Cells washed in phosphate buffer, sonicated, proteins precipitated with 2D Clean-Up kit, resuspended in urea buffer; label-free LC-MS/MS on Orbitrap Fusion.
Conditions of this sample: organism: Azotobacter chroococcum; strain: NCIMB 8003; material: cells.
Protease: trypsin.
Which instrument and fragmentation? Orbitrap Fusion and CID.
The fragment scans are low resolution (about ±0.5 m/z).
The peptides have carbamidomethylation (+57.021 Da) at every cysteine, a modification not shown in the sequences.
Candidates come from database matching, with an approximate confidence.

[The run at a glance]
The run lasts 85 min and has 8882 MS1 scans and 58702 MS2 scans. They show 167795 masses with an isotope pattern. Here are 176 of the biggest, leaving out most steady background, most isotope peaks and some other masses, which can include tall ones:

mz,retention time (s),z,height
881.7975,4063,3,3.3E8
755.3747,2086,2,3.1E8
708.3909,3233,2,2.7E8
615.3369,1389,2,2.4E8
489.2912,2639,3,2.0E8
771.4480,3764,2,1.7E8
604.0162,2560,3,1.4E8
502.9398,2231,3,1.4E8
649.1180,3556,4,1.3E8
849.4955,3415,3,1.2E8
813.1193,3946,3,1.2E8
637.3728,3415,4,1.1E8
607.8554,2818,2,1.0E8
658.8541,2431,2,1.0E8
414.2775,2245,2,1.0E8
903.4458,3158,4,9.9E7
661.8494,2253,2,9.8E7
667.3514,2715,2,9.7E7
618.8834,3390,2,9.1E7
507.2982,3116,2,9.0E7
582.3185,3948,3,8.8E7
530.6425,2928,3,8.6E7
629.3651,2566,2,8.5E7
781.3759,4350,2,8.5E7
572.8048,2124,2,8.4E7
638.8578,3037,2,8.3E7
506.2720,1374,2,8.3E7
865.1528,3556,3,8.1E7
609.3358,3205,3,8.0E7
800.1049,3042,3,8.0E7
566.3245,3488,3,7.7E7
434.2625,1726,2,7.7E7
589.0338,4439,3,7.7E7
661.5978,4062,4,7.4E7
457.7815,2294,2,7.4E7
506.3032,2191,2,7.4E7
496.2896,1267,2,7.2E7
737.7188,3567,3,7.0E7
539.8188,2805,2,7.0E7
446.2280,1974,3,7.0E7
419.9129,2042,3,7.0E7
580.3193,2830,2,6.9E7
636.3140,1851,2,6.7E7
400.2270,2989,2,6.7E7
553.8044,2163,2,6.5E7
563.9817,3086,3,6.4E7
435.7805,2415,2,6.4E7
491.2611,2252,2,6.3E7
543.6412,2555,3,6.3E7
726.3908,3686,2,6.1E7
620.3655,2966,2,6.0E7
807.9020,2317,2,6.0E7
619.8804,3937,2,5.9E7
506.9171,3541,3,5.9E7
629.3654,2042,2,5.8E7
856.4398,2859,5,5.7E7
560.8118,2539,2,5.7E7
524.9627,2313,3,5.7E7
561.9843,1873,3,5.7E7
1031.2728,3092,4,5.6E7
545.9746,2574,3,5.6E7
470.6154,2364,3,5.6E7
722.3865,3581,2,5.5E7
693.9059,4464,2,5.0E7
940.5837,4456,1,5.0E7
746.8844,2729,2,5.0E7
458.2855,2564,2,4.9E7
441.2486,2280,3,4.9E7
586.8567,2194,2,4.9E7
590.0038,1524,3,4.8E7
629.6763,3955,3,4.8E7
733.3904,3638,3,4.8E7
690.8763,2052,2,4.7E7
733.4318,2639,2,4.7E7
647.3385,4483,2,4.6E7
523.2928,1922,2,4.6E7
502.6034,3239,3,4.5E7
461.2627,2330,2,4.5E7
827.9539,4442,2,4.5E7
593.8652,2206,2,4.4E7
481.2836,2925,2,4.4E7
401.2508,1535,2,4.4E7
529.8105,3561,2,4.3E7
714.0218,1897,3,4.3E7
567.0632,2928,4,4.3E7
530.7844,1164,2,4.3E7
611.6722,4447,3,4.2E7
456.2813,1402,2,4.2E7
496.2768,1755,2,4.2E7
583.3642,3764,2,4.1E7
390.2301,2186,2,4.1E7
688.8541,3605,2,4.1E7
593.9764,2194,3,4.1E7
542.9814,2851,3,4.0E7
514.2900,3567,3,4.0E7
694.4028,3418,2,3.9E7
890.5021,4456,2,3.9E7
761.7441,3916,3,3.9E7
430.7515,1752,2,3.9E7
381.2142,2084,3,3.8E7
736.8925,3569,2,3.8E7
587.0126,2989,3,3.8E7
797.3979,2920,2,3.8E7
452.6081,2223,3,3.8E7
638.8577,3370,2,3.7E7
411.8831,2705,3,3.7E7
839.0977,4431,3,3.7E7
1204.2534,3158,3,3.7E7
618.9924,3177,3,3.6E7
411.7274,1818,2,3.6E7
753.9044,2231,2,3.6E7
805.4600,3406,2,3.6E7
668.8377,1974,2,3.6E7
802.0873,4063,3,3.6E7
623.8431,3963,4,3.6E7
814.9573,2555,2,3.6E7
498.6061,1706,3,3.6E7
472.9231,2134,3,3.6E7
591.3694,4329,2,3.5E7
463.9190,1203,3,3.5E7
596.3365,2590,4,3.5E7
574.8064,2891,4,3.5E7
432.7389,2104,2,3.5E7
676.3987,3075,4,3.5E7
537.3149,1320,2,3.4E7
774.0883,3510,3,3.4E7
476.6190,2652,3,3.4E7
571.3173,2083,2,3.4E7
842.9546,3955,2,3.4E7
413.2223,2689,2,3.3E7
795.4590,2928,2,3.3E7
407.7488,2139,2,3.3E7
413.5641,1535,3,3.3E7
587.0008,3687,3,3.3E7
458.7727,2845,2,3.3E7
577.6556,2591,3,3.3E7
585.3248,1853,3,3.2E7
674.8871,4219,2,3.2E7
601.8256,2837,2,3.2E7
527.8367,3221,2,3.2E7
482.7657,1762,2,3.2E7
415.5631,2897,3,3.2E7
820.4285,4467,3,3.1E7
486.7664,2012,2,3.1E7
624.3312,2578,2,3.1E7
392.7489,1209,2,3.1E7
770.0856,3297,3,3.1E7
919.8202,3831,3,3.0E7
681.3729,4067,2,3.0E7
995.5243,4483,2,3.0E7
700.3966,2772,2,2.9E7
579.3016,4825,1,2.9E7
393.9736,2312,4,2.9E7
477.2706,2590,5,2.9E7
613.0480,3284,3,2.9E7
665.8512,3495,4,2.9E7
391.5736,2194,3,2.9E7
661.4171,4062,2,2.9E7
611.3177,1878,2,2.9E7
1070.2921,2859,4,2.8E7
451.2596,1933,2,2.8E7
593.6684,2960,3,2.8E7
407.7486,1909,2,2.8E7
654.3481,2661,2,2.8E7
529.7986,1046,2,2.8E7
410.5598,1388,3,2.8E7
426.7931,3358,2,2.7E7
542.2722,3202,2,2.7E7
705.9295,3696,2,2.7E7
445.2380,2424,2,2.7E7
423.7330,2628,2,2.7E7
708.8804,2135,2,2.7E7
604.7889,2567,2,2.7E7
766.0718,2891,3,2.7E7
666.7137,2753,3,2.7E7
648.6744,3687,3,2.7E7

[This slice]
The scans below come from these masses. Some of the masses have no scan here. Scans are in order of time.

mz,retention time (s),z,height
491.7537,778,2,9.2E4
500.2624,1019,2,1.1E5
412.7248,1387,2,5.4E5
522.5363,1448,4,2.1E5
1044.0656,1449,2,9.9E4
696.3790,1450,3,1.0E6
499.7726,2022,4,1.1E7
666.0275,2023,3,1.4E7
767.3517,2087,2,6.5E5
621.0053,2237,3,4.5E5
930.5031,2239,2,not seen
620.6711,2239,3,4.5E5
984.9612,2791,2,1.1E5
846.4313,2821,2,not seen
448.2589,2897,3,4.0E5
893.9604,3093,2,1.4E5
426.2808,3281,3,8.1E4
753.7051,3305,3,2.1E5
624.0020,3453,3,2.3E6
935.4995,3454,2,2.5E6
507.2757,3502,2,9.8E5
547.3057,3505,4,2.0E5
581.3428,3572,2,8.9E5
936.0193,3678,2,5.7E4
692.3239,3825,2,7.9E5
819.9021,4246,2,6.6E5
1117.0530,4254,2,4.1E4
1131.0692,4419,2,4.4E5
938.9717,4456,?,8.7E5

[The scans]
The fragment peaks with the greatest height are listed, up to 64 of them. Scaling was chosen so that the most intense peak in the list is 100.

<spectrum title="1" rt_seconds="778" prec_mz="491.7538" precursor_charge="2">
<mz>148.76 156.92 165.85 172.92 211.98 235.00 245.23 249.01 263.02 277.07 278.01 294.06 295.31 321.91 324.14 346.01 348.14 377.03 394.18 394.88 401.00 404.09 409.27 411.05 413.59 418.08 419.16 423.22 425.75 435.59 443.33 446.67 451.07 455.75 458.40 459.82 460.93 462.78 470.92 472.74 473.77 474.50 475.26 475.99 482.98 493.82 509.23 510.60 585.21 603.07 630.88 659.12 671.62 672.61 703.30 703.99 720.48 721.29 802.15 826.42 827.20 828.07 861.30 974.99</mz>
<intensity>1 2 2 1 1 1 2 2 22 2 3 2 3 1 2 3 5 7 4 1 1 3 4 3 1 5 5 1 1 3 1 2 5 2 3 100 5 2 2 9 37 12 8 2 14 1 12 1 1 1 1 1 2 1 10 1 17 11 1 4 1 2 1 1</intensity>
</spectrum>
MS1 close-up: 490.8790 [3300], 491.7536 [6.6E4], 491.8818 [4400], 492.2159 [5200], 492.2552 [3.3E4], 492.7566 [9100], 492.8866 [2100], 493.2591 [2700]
Sequence: no peptide assigned

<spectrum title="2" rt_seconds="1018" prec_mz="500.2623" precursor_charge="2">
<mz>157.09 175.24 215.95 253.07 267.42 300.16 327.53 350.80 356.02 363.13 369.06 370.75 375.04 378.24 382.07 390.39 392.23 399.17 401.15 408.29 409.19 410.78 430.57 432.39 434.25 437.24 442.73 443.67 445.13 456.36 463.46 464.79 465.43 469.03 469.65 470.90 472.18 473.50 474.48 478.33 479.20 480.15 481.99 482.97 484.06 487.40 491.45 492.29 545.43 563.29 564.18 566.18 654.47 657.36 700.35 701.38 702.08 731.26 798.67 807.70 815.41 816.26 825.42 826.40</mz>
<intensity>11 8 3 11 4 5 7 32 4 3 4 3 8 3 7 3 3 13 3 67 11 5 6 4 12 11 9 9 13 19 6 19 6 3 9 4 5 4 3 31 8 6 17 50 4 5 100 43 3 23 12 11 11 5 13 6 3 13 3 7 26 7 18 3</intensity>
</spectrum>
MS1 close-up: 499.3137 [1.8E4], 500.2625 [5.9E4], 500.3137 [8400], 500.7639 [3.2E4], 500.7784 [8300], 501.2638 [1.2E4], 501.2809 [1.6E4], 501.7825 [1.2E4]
Sequence: AIDHEMKR (near certain)
Marked peaks: 157.09 -> a2 or y1-H2O, 175.24 -> y1, 300.16 -> b3, 350.80 -> y5++, 399.17 -> y6-H2O++, 408.29 -> y6++, 434.25 -> y3, 437.24 -> b4, 464.79 -> y7++, 491.45 -> prec-H2O++, 563.29 -> y4, 564.18 -> y4 iso1, 566.18 -> b5, 700.35 -> y5, 701.38 -> y5 iso1, 815.41 -> y6, 816.26 -> y6 iso1, 825.42 -> b7, 826.40 -> b7 iso1

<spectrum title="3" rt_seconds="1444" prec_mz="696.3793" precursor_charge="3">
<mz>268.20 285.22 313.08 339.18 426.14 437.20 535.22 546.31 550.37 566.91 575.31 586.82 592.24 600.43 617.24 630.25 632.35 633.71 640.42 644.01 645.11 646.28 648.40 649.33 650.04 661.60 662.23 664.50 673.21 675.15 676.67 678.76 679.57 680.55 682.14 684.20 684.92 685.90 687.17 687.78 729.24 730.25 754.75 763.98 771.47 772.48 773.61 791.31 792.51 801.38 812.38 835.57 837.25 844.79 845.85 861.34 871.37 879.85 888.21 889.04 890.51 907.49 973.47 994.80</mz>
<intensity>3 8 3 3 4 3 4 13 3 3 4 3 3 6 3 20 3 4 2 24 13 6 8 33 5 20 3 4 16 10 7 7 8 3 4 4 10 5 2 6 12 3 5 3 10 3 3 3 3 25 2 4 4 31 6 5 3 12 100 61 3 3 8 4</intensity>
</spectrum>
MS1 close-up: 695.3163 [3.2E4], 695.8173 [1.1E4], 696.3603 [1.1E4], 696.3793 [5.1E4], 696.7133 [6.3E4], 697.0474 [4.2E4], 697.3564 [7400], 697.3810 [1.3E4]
Sequence: AAGISSGSSRPNTQKVGTVNR (very likely)
Marked peaks: 285.22 -> a4, 313.08 -> b4, 546.31 -> y5, 630.25 -> y18+++, 729.24 -> y13++, 771.47 -> b16++, 773.61 -> y7, 801.38 -> y15++, 844.79 -> y16++, 888.21 -> y17++

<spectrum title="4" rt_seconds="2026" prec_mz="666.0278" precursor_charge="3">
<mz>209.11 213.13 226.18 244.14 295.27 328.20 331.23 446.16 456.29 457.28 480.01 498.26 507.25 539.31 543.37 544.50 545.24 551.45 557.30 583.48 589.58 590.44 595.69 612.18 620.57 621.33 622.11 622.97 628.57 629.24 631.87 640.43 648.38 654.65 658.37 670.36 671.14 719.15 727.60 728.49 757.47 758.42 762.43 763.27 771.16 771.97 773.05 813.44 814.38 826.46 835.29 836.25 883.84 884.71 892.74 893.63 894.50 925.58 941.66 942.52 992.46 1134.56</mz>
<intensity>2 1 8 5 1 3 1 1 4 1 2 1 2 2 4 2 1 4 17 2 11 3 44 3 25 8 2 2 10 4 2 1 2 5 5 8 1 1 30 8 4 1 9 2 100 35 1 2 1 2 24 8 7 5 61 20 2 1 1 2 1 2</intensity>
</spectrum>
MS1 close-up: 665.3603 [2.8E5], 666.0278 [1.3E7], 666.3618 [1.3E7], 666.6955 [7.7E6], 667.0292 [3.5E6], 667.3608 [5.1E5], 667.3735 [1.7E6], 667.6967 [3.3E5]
Sequence: LVDKSDVPALQNCPQRR (toss-up); else IVDKSDVPALQNCPQRR (toss-up)
The I/L forms fit the peaks equally well.
Marked peaks (top candidate): 328.20 -> b3, 456.29 -> b4, 457.28 -> b4 iso1, 543.37 -> b5, 557.30 -> y14+++, 595.69 -> y15+++, 620.57 -> y10++, 628.57 -> y16+++, 658.37 -> b6, 670.36 -> y11++, 727.60 -> y12++, 757.47 -> b7, 758.42 -> b7 iso1, 771.16 -> y13++, 835.29 -> y14++, 892.74 -> y15++

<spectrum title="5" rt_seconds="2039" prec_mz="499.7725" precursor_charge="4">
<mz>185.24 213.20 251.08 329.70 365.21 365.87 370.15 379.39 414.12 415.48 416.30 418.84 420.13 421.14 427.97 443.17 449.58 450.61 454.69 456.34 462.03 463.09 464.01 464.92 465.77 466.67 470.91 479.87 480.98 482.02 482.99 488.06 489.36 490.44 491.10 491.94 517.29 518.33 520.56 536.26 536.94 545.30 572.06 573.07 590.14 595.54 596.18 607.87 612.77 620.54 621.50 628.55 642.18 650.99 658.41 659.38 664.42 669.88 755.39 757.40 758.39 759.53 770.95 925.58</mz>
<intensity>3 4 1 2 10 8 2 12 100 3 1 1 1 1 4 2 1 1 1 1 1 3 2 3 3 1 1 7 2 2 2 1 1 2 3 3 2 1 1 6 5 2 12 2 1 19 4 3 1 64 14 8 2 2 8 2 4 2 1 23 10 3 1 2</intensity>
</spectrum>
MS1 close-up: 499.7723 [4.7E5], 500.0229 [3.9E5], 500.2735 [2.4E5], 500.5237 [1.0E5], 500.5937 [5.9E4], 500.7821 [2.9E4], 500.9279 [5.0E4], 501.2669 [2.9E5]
Sequence: LVDKSDVPALQNCPQRR (toss-up); else IVDKSDVPALQNCPQRR (toss-up)
The I/L forms fit the peaks equally well.
Marked peaks (top candidate): 185.24 -> a2, 213.20 -> b2, 329.70 -> b6++, 379.39 -> b7++, 414.12 -> y10+++, 427.97 -> b8++, 536.26 -> y8++, 572.06 -> y9++, 595.54 -> y15+++, 620.54 -> y10++, 658.41 -> b6, 659.38 -> b6 iso1, 669.88 -> y11++, 757.40 -> b7, 758.39 -> b7 iso1

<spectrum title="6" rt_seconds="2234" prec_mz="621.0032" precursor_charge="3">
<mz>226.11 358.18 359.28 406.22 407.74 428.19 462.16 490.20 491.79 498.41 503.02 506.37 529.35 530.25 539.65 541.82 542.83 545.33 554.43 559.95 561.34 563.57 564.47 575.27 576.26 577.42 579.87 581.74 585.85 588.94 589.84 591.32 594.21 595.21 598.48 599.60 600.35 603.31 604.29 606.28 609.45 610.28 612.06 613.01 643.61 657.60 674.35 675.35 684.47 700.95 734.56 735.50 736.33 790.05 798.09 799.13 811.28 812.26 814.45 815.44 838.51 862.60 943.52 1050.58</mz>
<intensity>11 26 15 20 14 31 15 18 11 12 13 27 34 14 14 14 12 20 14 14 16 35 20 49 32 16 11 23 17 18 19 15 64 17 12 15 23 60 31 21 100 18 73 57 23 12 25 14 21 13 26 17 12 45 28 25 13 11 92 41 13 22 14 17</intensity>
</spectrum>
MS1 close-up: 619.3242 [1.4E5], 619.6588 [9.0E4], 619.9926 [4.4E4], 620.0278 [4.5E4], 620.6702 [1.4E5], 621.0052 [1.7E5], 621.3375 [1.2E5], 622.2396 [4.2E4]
Sequence: HQQVIESGGLHVIASER picked at isotope +1 (very likely); else HQ[Deamidated]QVIESGGLHVIASER (long shot)
A deamidated peptide is hard to tell from a heavier isotope of the unmodified one.
Marked peaks (top candidate): 462.16 -> y4, 563.57 -> y11++, 575.27 -> y5, 594.21 -> b11++, 606.28 -> b5, 643.61 -> b12++, 674.35 -> y6, 675.35 -> y6 iso1, 684.47 -> y13++, 798.09 -> y15++, 811.28 -> y7

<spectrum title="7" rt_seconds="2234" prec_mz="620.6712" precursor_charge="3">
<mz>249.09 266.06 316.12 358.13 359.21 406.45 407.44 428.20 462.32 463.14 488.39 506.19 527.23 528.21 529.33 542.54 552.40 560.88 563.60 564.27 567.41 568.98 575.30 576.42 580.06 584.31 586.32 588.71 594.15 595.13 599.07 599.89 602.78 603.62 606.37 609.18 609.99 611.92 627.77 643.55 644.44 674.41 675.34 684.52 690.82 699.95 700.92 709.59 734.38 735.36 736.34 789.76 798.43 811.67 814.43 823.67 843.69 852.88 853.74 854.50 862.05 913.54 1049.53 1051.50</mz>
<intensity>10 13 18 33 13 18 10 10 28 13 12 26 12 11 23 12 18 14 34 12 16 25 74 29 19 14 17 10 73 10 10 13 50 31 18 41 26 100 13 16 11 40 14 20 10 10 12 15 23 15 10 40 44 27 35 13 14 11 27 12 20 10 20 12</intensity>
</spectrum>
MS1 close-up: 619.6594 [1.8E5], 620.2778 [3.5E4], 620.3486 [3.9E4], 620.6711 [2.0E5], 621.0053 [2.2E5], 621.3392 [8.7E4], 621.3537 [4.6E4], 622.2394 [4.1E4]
Sequence: HQQVIESGGLHVIASER (near certain)
Marked peaks: 249.09 -> b2-NH3, 266.06 -> b2, 406.45 -> y7++, 462.32 -> y4, 563.60 -> y11++, 575.30 -> y5, 576.42 -> y5 iso1, 594.15 -> b11++, 606.37 -> b5, 627.77 -> y12++, 643.55 -> b12++, 674.41 -> y6, 675.34 -> y6 iso1, 684.52 -> y13++, 699.95 -> b13++, 734.38 -> y14++, 798.43 -> y15++, 843.69 -> b16++, 862.05 -> y16++, 1049.53 -> b10

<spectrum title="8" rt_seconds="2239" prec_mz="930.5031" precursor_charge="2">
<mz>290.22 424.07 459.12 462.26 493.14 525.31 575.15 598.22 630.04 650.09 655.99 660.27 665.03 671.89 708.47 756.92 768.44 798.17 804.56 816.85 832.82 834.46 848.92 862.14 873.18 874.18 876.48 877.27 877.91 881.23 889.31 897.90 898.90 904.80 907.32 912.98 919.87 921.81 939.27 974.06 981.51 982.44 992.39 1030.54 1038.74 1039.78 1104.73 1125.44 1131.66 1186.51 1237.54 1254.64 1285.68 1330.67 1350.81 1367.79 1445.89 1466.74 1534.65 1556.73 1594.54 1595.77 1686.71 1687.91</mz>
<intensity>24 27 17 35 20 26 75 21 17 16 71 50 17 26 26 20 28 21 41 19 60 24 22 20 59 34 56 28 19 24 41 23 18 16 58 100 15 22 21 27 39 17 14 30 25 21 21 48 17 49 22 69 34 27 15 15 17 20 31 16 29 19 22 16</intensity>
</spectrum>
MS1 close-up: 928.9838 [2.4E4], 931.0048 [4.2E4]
The same neutral mass as scan 7, in a different charge state and at about the same time. Shared peaks include scan 7's y4, y5, y15++ and y16++.
Sequence: HQQVIESGGLHVIASER (near certain)
Marked peaks: 462.26 -> y4, 493.14 -> b4, 525.31 -> b10++, 575.15 -> y5, 798.17 -> y15++, 862.14 -> y16++, 981.51 -> y9, 982.44 -> y9 iso1, 1038.74 -> y10, 1039.78 -> y10 iso1, 1125.44 -> y11, 1186.51 -> b11, 1237.54 -> y12-NH3, 1254.64 -> y12, 1285.68 -> b12, 1367.79 -> y13, 1466.74 -> y14, 1556.73 -> b15

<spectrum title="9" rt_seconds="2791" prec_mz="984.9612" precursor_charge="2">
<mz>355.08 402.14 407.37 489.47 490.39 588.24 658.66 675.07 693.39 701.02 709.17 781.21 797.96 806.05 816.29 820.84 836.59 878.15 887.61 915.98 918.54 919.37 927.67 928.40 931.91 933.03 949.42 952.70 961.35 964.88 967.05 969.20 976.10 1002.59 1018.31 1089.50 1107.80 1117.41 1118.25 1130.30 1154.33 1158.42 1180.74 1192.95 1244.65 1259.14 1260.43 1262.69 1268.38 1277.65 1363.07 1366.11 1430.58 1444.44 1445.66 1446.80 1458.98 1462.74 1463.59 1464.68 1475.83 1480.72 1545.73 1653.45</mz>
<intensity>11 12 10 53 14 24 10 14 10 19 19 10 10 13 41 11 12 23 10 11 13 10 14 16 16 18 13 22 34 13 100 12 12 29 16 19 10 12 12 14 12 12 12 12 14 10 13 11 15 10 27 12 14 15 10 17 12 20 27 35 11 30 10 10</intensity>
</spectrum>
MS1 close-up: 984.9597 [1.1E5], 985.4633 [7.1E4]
Sequence: YENSNTGSNGEDLVSNIR (near certain)
Marked peaks: 402.14 -> y3, 489.47 -> y4, 490.39 -> y4 iso1, 588.24 -> y5, 709.17 -> b6, 816.29 -> y7, 928.40 -> y8-NH3, 967.05 -> b9, 976.10 -> prec-H2O++, 1002.59 -> y9, 1260.43 -> y12, 1268.38 -> b12, 1463.59 -> b14-NH3, 1475.83 -> y14, 1480.72 -> b14

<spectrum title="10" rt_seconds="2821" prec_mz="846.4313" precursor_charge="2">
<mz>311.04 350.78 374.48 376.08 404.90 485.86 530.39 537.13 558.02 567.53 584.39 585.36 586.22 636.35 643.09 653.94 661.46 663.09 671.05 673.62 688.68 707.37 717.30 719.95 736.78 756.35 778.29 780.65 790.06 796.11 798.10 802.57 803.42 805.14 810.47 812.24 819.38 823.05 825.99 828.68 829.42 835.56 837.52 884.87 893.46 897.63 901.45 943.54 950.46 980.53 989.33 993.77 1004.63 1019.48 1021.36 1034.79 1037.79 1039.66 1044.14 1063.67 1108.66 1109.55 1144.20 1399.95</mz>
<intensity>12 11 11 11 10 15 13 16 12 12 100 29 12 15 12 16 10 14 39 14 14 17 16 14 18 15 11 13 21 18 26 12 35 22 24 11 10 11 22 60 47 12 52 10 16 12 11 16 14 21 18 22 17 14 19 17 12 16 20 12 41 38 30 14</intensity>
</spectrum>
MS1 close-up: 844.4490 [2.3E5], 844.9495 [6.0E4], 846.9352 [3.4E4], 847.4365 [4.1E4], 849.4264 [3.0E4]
Sequence: EEADILAGHGDPAQLR (toss-up); else EEADLLAGHGDPAQLR (toss-up)
The I/L forms fit the peaks equally well.
Marked peaks (top candidate): 530.39 -> a5, 584.39 -> y5, 585.36 -> y5 iso1, 671.05 -> b6, 756.35 -> y7, 837.52 -> prec-H2O++, 893.46 -> y8, 950.46 -> y9, 1021.36 -> y10, 1108.66 -> b11

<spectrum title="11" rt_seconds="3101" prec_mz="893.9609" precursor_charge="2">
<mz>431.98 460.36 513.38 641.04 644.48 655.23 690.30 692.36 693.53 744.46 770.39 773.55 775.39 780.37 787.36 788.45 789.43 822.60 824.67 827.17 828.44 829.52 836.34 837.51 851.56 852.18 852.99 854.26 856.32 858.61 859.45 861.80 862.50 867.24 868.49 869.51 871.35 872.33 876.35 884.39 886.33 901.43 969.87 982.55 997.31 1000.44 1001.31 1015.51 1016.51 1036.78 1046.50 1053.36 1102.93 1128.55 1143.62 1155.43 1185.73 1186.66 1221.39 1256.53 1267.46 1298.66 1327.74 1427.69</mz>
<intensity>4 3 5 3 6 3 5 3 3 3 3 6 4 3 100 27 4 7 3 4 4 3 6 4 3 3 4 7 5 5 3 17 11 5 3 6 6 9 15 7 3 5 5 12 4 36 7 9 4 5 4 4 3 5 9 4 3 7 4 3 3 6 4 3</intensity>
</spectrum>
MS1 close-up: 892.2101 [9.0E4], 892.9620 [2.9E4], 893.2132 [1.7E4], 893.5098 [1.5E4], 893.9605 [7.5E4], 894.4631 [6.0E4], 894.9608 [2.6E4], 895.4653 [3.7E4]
Sequence: CSIVAIQEVPPEETSK (near certain)
Marked peaks: 460.36 -> b4, 513.38 -> b5-H2O, 644.48 -> b6, 690.30 -> y6, 744.46 -> a7, 787.36 -> y7, 788.45 -> y7 iso1, 869.51 -> y8-NH3, 884.39 -> b8-NH3, 901.43 -> b8, 982.55 -> b9-H2O, 1000.44 -> b9, 1001.31 -> b9 iso1, 1015.51 -> y9, 1016.51 -> y9 iso1, 1143.62 -> y10, 1327.74 -> y12

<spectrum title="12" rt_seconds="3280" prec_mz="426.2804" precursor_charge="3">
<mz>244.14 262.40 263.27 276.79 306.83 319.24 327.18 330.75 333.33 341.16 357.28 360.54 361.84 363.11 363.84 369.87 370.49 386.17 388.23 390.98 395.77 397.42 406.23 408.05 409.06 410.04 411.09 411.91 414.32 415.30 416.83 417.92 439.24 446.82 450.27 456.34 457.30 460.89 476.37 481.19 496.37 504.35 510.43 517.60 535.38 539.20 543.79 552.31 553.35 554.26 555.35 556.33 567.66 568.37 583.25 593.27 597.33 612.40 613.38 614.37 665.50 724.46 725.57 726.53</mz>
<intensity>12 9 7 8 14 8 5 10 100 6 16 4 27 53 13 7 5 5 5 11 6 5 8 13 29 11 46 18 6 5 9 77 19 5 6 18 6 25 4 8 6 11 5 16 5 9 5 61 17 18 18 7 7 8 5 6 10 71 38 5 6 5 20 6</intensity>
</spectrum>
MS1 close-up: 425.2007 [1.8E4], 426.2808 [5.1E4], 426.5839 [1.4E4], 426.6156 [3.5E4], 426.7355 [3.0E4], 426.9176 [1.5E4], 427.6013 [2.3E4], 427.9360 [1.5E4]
Sequence: RQPGILGVVLPK (near certain)
Marked peaks: 244.14 -> y2, 306.83 -> y6++, 333.33 -> b6++, 357.28 -> y3, 361.84 -> b7++, 363.11 -> y7++, 411.09 -> b8++, 439.24 -> b4, 456.34 -> y4, 457.30 -> y4 iso1, 460.89 -> b9++, 517.60 -> b10++, 552.31 -> b5, 553.35 -> b5 iso1, 555.35 -> y5, 556.33 -> y5 iso1, 612.40 -> y6, 613.38 -> y6 iso1, 665.50 -> b6, 725.57 -> y7, 726.53 -> y7 iso1

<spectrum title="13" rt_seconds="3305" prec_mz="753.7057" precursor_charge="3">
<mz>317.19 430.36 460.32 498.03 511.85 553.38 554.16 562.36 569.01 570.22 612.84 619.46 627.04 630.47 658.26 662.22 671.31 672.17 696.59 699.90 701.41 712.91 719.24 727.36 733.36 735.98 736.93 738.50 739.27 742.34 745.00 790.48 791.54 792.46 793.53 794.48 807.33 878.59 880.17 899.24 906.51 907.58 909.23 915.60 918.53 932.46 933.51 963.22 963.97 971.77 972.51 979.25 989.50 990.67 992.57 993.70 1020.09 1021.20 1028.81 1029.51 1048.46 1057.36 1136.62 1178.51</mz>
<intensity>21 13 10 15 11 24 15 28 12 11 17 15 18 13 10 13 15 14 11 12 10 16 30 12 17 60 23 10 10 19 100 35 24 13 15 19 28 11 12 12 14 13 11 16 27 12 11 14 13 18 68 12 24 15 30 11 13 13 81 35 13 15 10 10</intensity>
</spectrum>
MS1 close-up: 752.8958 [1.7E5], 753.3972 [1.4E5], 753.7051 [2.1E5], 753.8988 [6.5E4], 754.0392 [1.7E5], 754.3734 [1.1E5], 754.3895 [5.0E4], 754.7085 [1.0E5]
Sequence: AAVGDHDENITFAQCEAIIGK (near certain)
Marked peaks: 317.19 -> y3, 430.36 -> y4, 511.85 -> b10++, 562.36 -> b11++, 569.01 -> y10++, 619.46 -> y11++, 630.47 -> y6, 671.31 -> b13++, 790.48 -> y7, 880.17 -> b16++, 909.23 -> b9, 915.60 -> b17++, 918.53 -> y8, 989.50 -> y9, 990.67 -> y9 iso1, 1028.81 -> b19++, 1057.36 -> b20++, 1136.62 -> y10

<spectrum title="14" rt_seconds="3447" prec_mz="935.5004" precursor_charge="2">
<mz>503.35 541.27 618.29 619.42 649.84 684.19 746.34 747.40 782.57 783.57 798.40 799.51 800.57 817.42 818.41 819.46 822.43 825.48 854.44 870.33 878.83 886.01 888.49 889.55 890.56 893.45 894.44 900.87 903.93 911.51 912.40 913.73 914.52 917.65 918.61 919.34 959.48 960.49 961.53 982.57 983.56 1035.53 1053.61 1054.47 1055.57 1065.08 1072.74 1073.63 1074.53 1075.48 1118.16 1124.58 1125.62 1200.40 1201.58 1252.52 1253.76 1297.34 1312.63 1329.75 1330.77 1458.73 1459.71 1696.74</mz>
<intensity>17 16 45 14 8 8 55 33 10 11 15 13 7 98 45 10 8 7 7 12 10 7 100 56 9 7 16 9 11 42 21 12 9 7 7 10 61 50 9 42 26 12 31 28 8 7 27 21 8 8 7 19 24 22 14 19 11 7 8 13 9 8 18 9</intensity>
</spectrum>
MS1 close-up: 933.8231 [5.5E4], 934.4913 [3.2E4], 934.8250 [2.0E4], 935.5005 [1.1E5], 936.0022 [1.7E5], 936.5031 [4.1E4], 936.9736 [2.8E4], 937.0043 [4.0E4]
Sequence: VQALEEQLAAAQDQSLR (near certain)
Marked peaks: 503.35 -> y4, 541.27 -> b5, 618.29 -> y5, 619.42 -> y5 iso1, 746.34 -> y6, 747.40 -> y6 iso1, 798.40 -> b7, 817.42 -> y7, 818.41 -> y7 iso1, 886.01 -> y16++, 888.49 -> y8, 889.55 -> y8 iso1, 893.45 -> b8-H2O, 894.44 -> b8-NH3, 911.51 -> b8, 912.40 -> b8 iso1, 959.48 -> y9, 982.57 -> b9, 983.56 -> b9 iso1, 1035.53 -> b10-H2O, 1053.61 -> b10, 1124.58 -> b11, 1252.52 -> b12, 1312.63 -> y12-NH3, 1329.75 -> y12, 1330.77 -> y12 iso1, 1458.73 -> y13

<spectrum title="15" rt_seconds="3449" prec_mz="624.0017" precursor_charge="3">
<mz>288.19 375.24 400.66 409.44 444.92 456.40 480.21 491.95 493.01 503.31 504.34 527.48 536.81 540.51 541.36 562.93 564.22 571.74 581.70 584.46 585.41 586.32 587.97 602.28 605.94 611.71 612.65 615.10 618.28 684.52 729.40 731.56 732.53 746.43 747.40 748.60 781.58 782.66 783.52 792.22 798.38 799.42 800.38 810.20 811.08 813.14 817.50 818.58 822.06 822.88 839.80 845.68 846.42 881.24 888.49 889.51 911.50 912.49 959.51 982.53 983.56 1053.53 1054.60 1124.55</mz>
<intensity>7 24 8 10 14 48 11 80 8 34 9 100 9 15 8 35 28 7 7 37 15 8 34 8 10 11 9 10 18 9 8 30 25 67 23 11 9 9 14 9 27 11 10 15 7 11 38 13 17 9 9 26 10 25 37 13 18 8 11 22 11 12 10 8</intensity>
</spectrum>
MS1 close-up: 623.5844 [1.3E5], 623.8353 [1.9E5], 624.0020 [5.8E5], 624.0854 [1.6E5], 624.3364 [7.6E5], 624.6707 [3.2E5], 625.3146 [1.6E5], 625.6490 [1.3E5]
The same neutral mass as scan 14, in a different charge state and at about the same time. The peaks in common include that scan's b9, b10, b11, y4, y6, y7, y8 and y9.
Sequence: VQALEEQLAAAQDQSLR (near certain)
Marked peaks: 288.19 -> y2, 375.24 -> y3, 409.44 -> y7++, 444.92 -> y8++, 456.40 -> b8++, 480.21 -> y9++, 491.95 -> b9++, 503.31 -> y4, 504.34 -> y4 iso1, 527.48 -> b10++, 536.81 -> y10++, 562.93 -> b11++, 684.52 -> b13++, 729.40 -> y6-NH3, 746.43 -> y6, 747.40 -> y6 iso1, 792.22 -> b15++, 798.38 -> b7, 817.50 -> y7, 818.58 -> y7 iso1, 822.06 -> y15++, 888.49 -> y8, 889.51 -> y8 iso1, 911.50 -> b8, 912.49 -> b8 iso1, 959.51 -> y9, 982.53 -> b9, 983.56 -> b9 iso1, 1053.53 -> b10, 1054.60 -> b10 iso1, 1124.55 -> b11

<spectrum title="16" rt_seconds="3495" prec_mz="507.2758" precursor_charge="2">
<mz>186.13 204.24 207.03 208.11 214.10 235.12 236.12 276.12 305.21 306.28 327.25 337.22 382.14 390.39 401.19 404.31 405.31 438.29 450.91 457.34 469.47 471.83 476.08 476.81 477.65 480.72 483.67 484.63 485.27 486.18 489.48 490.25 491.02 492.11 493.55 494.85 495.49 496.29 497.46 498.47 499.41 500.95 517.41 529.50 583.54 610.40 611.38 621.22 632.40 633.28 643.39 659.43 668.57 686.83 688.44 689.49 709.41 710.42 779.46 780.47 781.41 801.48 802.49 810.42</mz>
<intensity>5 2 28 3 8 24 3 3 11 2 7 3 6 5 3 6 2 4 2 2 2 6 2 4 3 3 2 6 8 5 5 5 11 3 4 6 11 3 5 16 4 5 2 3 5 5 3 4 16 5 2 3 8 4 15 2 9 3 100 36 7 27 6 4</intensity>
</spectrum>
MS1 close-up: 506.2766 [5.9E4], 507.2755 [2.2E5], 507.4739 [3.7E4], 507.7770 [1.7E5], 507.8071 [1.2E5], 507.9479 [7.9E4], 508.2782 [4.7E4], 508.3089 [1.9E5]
Sequence: AYFDLVTGK (near certain)
Marked peaks: 186.13 -> y2-H2O, 204.24 -> y2, 207.03 -> a2, 235.12 -> b2, 305.21 -> y3, 382.14 -> b3, 404.31 -> y4, 405.31 -> y4 iso1, 498.47 -> prec-H2O++, 517.41 -> y5, 610.40 -> b5, 632.40 -> y6, 633.28 -> y6 iso1, 709.41 -> b6, 710.42 -> b6 iso1, 779.46 -> y7, 780.47 -> y7 iso1, 810.42 -> b7

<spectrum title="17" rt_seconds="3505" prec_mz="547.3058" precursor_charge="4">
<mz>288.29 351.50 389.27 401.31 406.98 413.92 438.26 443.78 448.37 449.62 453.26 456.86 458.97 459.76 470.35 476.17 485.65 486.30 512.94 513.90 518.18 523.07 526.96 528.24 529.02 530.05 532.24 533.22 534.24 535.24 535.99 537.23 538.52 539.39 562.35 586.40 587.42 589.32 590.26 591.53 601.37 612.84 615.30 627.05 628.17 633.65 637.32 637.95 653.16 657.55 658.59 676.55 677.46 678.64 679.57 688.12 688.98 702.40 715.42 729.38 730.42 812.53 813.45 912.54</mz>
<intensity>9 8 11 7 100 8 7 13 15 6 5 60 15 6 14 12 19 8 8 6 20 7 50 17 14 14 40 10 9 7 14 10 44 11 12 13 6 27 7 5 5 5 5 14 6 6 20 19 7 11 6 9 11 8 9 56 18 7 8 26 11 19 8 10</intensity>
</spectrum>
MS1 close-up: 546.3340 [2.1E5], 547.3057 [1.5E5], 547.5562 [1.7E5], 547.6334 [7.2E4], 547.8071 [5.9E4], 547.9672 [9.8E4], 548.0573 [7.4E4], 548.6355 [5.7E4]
Sequence: TGKPFDRLFPNTPEGQLLR (near certain)
Marked peaks: 288.29 -> y2, 401.31 -> y3, 406.98 -> y7++, 532.24 -> b9++, 586.40 -> y5, 587.42 -> y5 iso1, 637.32 -> b11++, 688.12 -> b12++, 715.42 -> y6, 812.53 -> y7, 813.45 -> y7 iso1

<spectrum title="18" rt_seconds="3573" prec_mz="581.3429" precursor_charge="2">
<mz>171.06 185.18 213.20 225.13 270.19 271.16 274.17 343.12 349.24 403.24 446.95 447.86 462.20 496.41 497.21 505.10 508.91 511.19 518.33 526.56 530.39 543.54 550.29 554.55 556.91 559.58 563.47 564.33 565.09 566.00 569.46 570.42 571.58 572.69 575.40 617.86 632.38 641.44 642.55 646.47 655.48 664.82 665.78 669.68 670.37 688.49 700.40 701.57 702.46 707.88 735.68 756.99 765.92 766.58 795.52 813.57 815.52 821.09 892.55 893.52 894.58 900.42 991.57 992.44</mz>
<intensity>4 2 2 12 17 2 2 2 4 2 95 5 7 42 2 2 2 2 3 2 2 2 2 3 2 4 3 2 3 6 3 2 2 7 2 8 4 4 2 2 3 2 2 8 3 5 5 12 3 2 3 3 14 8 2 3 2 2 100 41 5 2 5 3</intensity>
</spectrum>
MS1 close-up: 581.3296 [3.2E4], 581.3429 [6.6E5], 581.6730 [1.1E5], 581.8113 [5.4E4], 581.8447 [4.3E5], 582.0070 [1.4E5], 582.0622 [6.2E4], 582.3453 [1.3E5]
Sequence: VAVPYGLLSSR (near certain)
Marked peaks: 171.06 -> b2, 270.19 -> b3, 446.95 -> y8++, 462.20 -> y4, 496.41 -> y9++, 530.39 -> b5, 569.46 -> b6-H2O, 632.38 -> y6, 700.40 -> b7, 813.57 -> b8, 892.55 -> y8, 893.52 -> y8 iso1, 991.57 -> y9, 992.44 -> y9 iso1

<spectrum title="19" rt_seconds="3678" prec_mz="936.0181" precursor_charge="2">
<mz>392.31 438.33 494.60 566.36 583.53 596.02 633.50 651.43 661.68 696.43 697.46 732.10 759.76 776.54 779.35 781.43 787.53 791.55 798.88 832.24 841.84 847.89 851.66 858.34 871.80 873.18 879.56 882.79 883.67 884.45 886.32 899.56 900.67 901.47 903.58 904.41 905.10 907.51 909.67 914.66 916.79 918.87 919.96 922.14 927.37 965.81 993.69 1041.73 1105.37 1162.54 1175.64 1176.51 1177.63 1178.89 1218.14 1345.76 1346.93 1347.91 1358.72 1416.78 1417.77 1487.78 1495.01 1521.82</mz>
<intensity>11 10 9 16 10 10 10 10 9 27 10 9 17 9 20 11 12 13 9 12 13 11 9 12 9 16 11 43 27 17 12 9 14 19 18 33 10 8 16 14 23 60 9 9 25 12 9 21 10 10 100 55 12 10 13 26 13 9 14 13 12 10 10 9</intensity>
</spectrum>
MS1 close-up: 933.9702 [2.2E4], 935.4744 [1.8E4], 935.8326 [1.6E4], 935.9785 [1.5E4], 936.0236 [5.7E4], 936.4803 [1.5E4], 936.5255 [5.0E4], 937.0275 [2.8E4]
Sequence: QAAIAAGLPLSVGCTTVNK (near certain)
Marked peaks: 438.33 -> b5-NH3, 566.36 -> b7-NH3, 696.43 -> b8, 697.46 -> b8 iso1, 776.54 -> b9-NH3, 779.35 -> y7, 993.69 -> b11, 1175.64 -> y11, 1176.51 -> y11 iso1, 1345.76 -> y13, 1346.93 -> y13 iso1, 1416.78 -> y14, 1417.77 -> y14 iso1, 1487.78 -> y15

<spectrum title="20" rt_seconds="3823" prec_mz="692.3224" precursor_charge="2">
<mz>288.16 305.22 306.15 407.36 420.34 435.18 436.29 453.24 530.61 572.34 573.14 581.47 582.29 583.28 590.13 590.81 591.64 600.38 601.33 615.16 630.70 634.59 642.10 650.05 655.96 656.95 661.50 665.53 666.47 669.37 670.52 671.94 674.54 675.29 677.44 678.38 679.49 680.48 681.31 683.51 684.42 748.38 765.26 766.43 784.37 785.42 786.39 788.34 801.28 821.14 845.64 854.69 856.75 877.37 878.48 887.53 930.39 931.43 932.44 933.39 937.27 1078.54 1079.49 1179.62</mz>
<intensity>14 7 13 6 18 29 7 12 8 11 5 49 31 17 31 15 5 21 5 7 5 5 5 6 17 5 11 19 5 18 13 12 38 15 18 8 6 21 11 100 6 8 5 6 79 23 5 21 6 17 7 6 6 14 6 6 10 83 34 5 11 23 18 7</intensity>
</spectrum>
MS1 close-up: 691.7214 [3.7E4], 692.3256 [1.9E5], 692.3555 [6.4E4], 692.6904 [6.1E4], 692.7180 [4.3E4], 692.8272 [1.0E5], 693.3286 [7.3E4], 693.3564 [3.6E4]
Sequence: GFTFFSNYDSAK (near certain)
Marked peaks: 288.16 -> b3-H2O or y3-NH3, 305.22 -> y3, 306.15 -> b3, 420.34 -> y4, 435.18 -> b4-H2O, 436.29 -> b4-H2O iso1, 453.24 -> b4, 572.34 -> a5, 581.47 -> y10-H2O++, 583.28 -> y5, 590.13 -> y10++, 600.38 -> b5, 601.33 -> b5 iso1, 669.37 -> b6-H2O, 683.51 -> prec-H2O++, 766.43 -> y7-H2O, 784.37 -> y7, 785.42 -> y7 iso1, 801.28 -> b7, 931.43 -> y8, 932.44 -> y8 iso1, 1078.54 -> y9, 1079.49 -> b9, 1179.62 -> y10

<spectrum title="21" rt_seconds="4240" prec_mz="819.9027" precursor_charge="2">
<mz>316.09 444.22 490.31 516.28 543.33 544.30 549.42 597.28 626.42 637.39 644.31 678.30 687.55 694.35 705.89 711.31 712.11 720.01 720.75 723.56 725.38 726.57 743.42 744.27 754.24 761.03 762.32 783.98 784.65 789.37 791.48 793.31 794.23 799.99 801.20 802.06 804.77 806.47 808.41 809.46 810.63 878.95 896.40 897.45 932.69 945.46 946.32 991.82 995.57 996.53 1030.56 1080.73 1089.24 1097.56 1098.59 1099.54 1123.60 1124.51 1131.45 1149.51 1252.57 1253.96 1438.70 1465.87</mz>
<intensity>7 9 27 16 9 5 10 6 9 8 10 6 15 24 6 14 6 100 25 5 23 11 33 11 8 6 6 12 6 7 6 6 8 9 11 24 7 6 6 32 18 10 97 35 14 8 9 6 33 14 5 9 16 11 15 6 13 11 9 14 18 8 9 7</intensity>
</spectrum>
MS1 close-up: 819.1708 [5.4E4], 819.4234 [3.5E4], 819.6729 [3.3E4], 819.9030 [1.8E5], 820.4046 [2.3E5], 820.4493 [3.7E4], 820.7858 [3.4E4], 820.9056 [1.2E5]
Sequence: TVWEQVSDGFDSIR (near certain)
Marked peaks: 490.31 -> y4, 516.28 -> b4, 626.42 -> b5-H2O, 637.39 -> y5, 644.31 -> b5, 694.35 -> y6, 720.01 -> y12++, 725.38 -> b6-H2O, 726.57 -> b6-H2O iso1, 743.42 -> b6, 744.27 -> b6 iso1, 791.48 -> y7-H2O, 809.46 -> y7, 810.63 -> y7 iso1, 896.40 -> y8, 897.45 -> y8 iso1, 945.46 -> b8, 995.57 -> y9, 996.53 -> y9 iso1, 1123.60 -> y10, 1124.51 -> y10 iso1, 1131.45 -> b10-H2O, 1149.51 -> b10, 1252.57 -> y11, 1438.70 -> y12

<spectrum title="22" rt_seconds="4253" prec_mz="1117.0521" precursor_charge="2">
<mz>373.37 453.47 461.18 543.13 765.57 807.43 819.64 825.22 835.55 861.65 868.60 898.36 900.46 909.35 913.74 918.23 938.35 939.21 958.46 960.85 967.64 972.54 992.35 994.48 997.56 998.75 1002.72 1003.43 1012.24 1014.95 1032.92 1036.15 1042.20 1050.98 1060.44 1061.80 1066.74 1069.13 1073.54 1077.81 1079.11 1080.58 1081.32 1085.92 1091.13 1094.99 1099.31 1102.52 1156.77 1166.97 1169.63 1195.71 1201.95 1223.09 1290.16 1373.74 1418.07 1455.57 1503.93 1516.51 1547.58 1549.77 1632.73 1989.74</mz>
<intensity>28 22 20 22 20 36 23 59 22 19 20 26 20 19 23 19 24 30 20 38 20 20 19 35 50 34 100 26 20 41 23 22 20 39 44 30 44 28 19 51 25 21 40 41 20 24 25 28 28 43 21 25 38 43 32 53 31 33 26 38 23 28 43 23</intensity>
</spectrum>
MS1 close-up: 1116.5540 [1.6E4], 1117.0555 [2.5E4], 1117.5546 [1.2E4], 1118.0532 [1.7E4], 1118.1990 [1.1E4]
Sequence: AVITATQMMESMIHSPMPTR picked at isotope +1 (toss-up); else AVITATQ[Deamidated]MMESMIHSPMPTR (long shot)
A deamidated peptide is hard to tell from a heavier isotope of the unmodified one.
Marked peaks (top candidate): 373.37 -> y3, 765.57 -> y13-H2O++, 825.22 -> y7, 938.35 -> y8, 1081.32 -> y19++, 1156.77 -> y10, 1547.58 -> y13

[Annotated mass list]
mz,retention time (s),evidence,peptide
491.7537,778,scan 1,unknown
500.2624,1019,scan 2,AIDHEMKR
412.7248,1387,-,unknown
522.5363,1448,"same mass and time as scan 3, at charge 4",AAGISSGSSRPNTQKVGTVNR
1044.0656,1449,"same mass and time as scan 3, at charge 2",AAGISSGSSRPNTQKVGTVNR
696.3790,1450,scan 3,AAGISSGSSRPNTQKVGTVNR
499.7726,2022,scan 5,LVDKSDVPALQNCPQRR (I or L uncertain)
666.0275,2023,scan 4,LVDKSDVPALQNCPQRR (I or L uncertain)
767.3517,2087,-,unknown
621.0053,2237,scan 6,HQQVIESGGLHVIASER picked at isotope +1
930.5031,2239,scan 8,HQQVIESGGLHVIASER
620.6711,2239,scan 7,HQQVIESGGLHVIASER
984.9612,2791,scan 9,YENSNTGSNGEDLVSNIR
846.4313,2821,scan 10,EEADILAGHGDPAQLR (I or L uncertain)
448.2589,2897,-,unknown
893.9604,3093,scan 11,CSIVAIQEVPPEETSK
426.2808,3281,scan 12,RQPGILGVVLPK
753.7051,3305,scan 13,AAVGDHDENITFAQCEAIIGK
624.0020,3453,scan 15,VQALEEQLAAAQDQSLR
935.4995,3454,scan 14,VQALEEQLAAAQDQSLR
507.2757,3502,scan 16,AYFDLVTGK
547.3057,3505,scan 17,TGKPFDRLFPNTPEGQLLR
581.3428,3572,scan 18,VAVPYGLLSSR
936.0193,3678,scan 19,QAAIAAGLPLSVGCTTVNK
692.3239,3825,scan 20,GFTFFSNYDSAK
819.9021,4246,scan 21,TVWEQVSDGFDSIR
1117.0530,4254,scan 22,AVITATQMMESMIHSPMPTR picked at isotope +1 (uncertain)
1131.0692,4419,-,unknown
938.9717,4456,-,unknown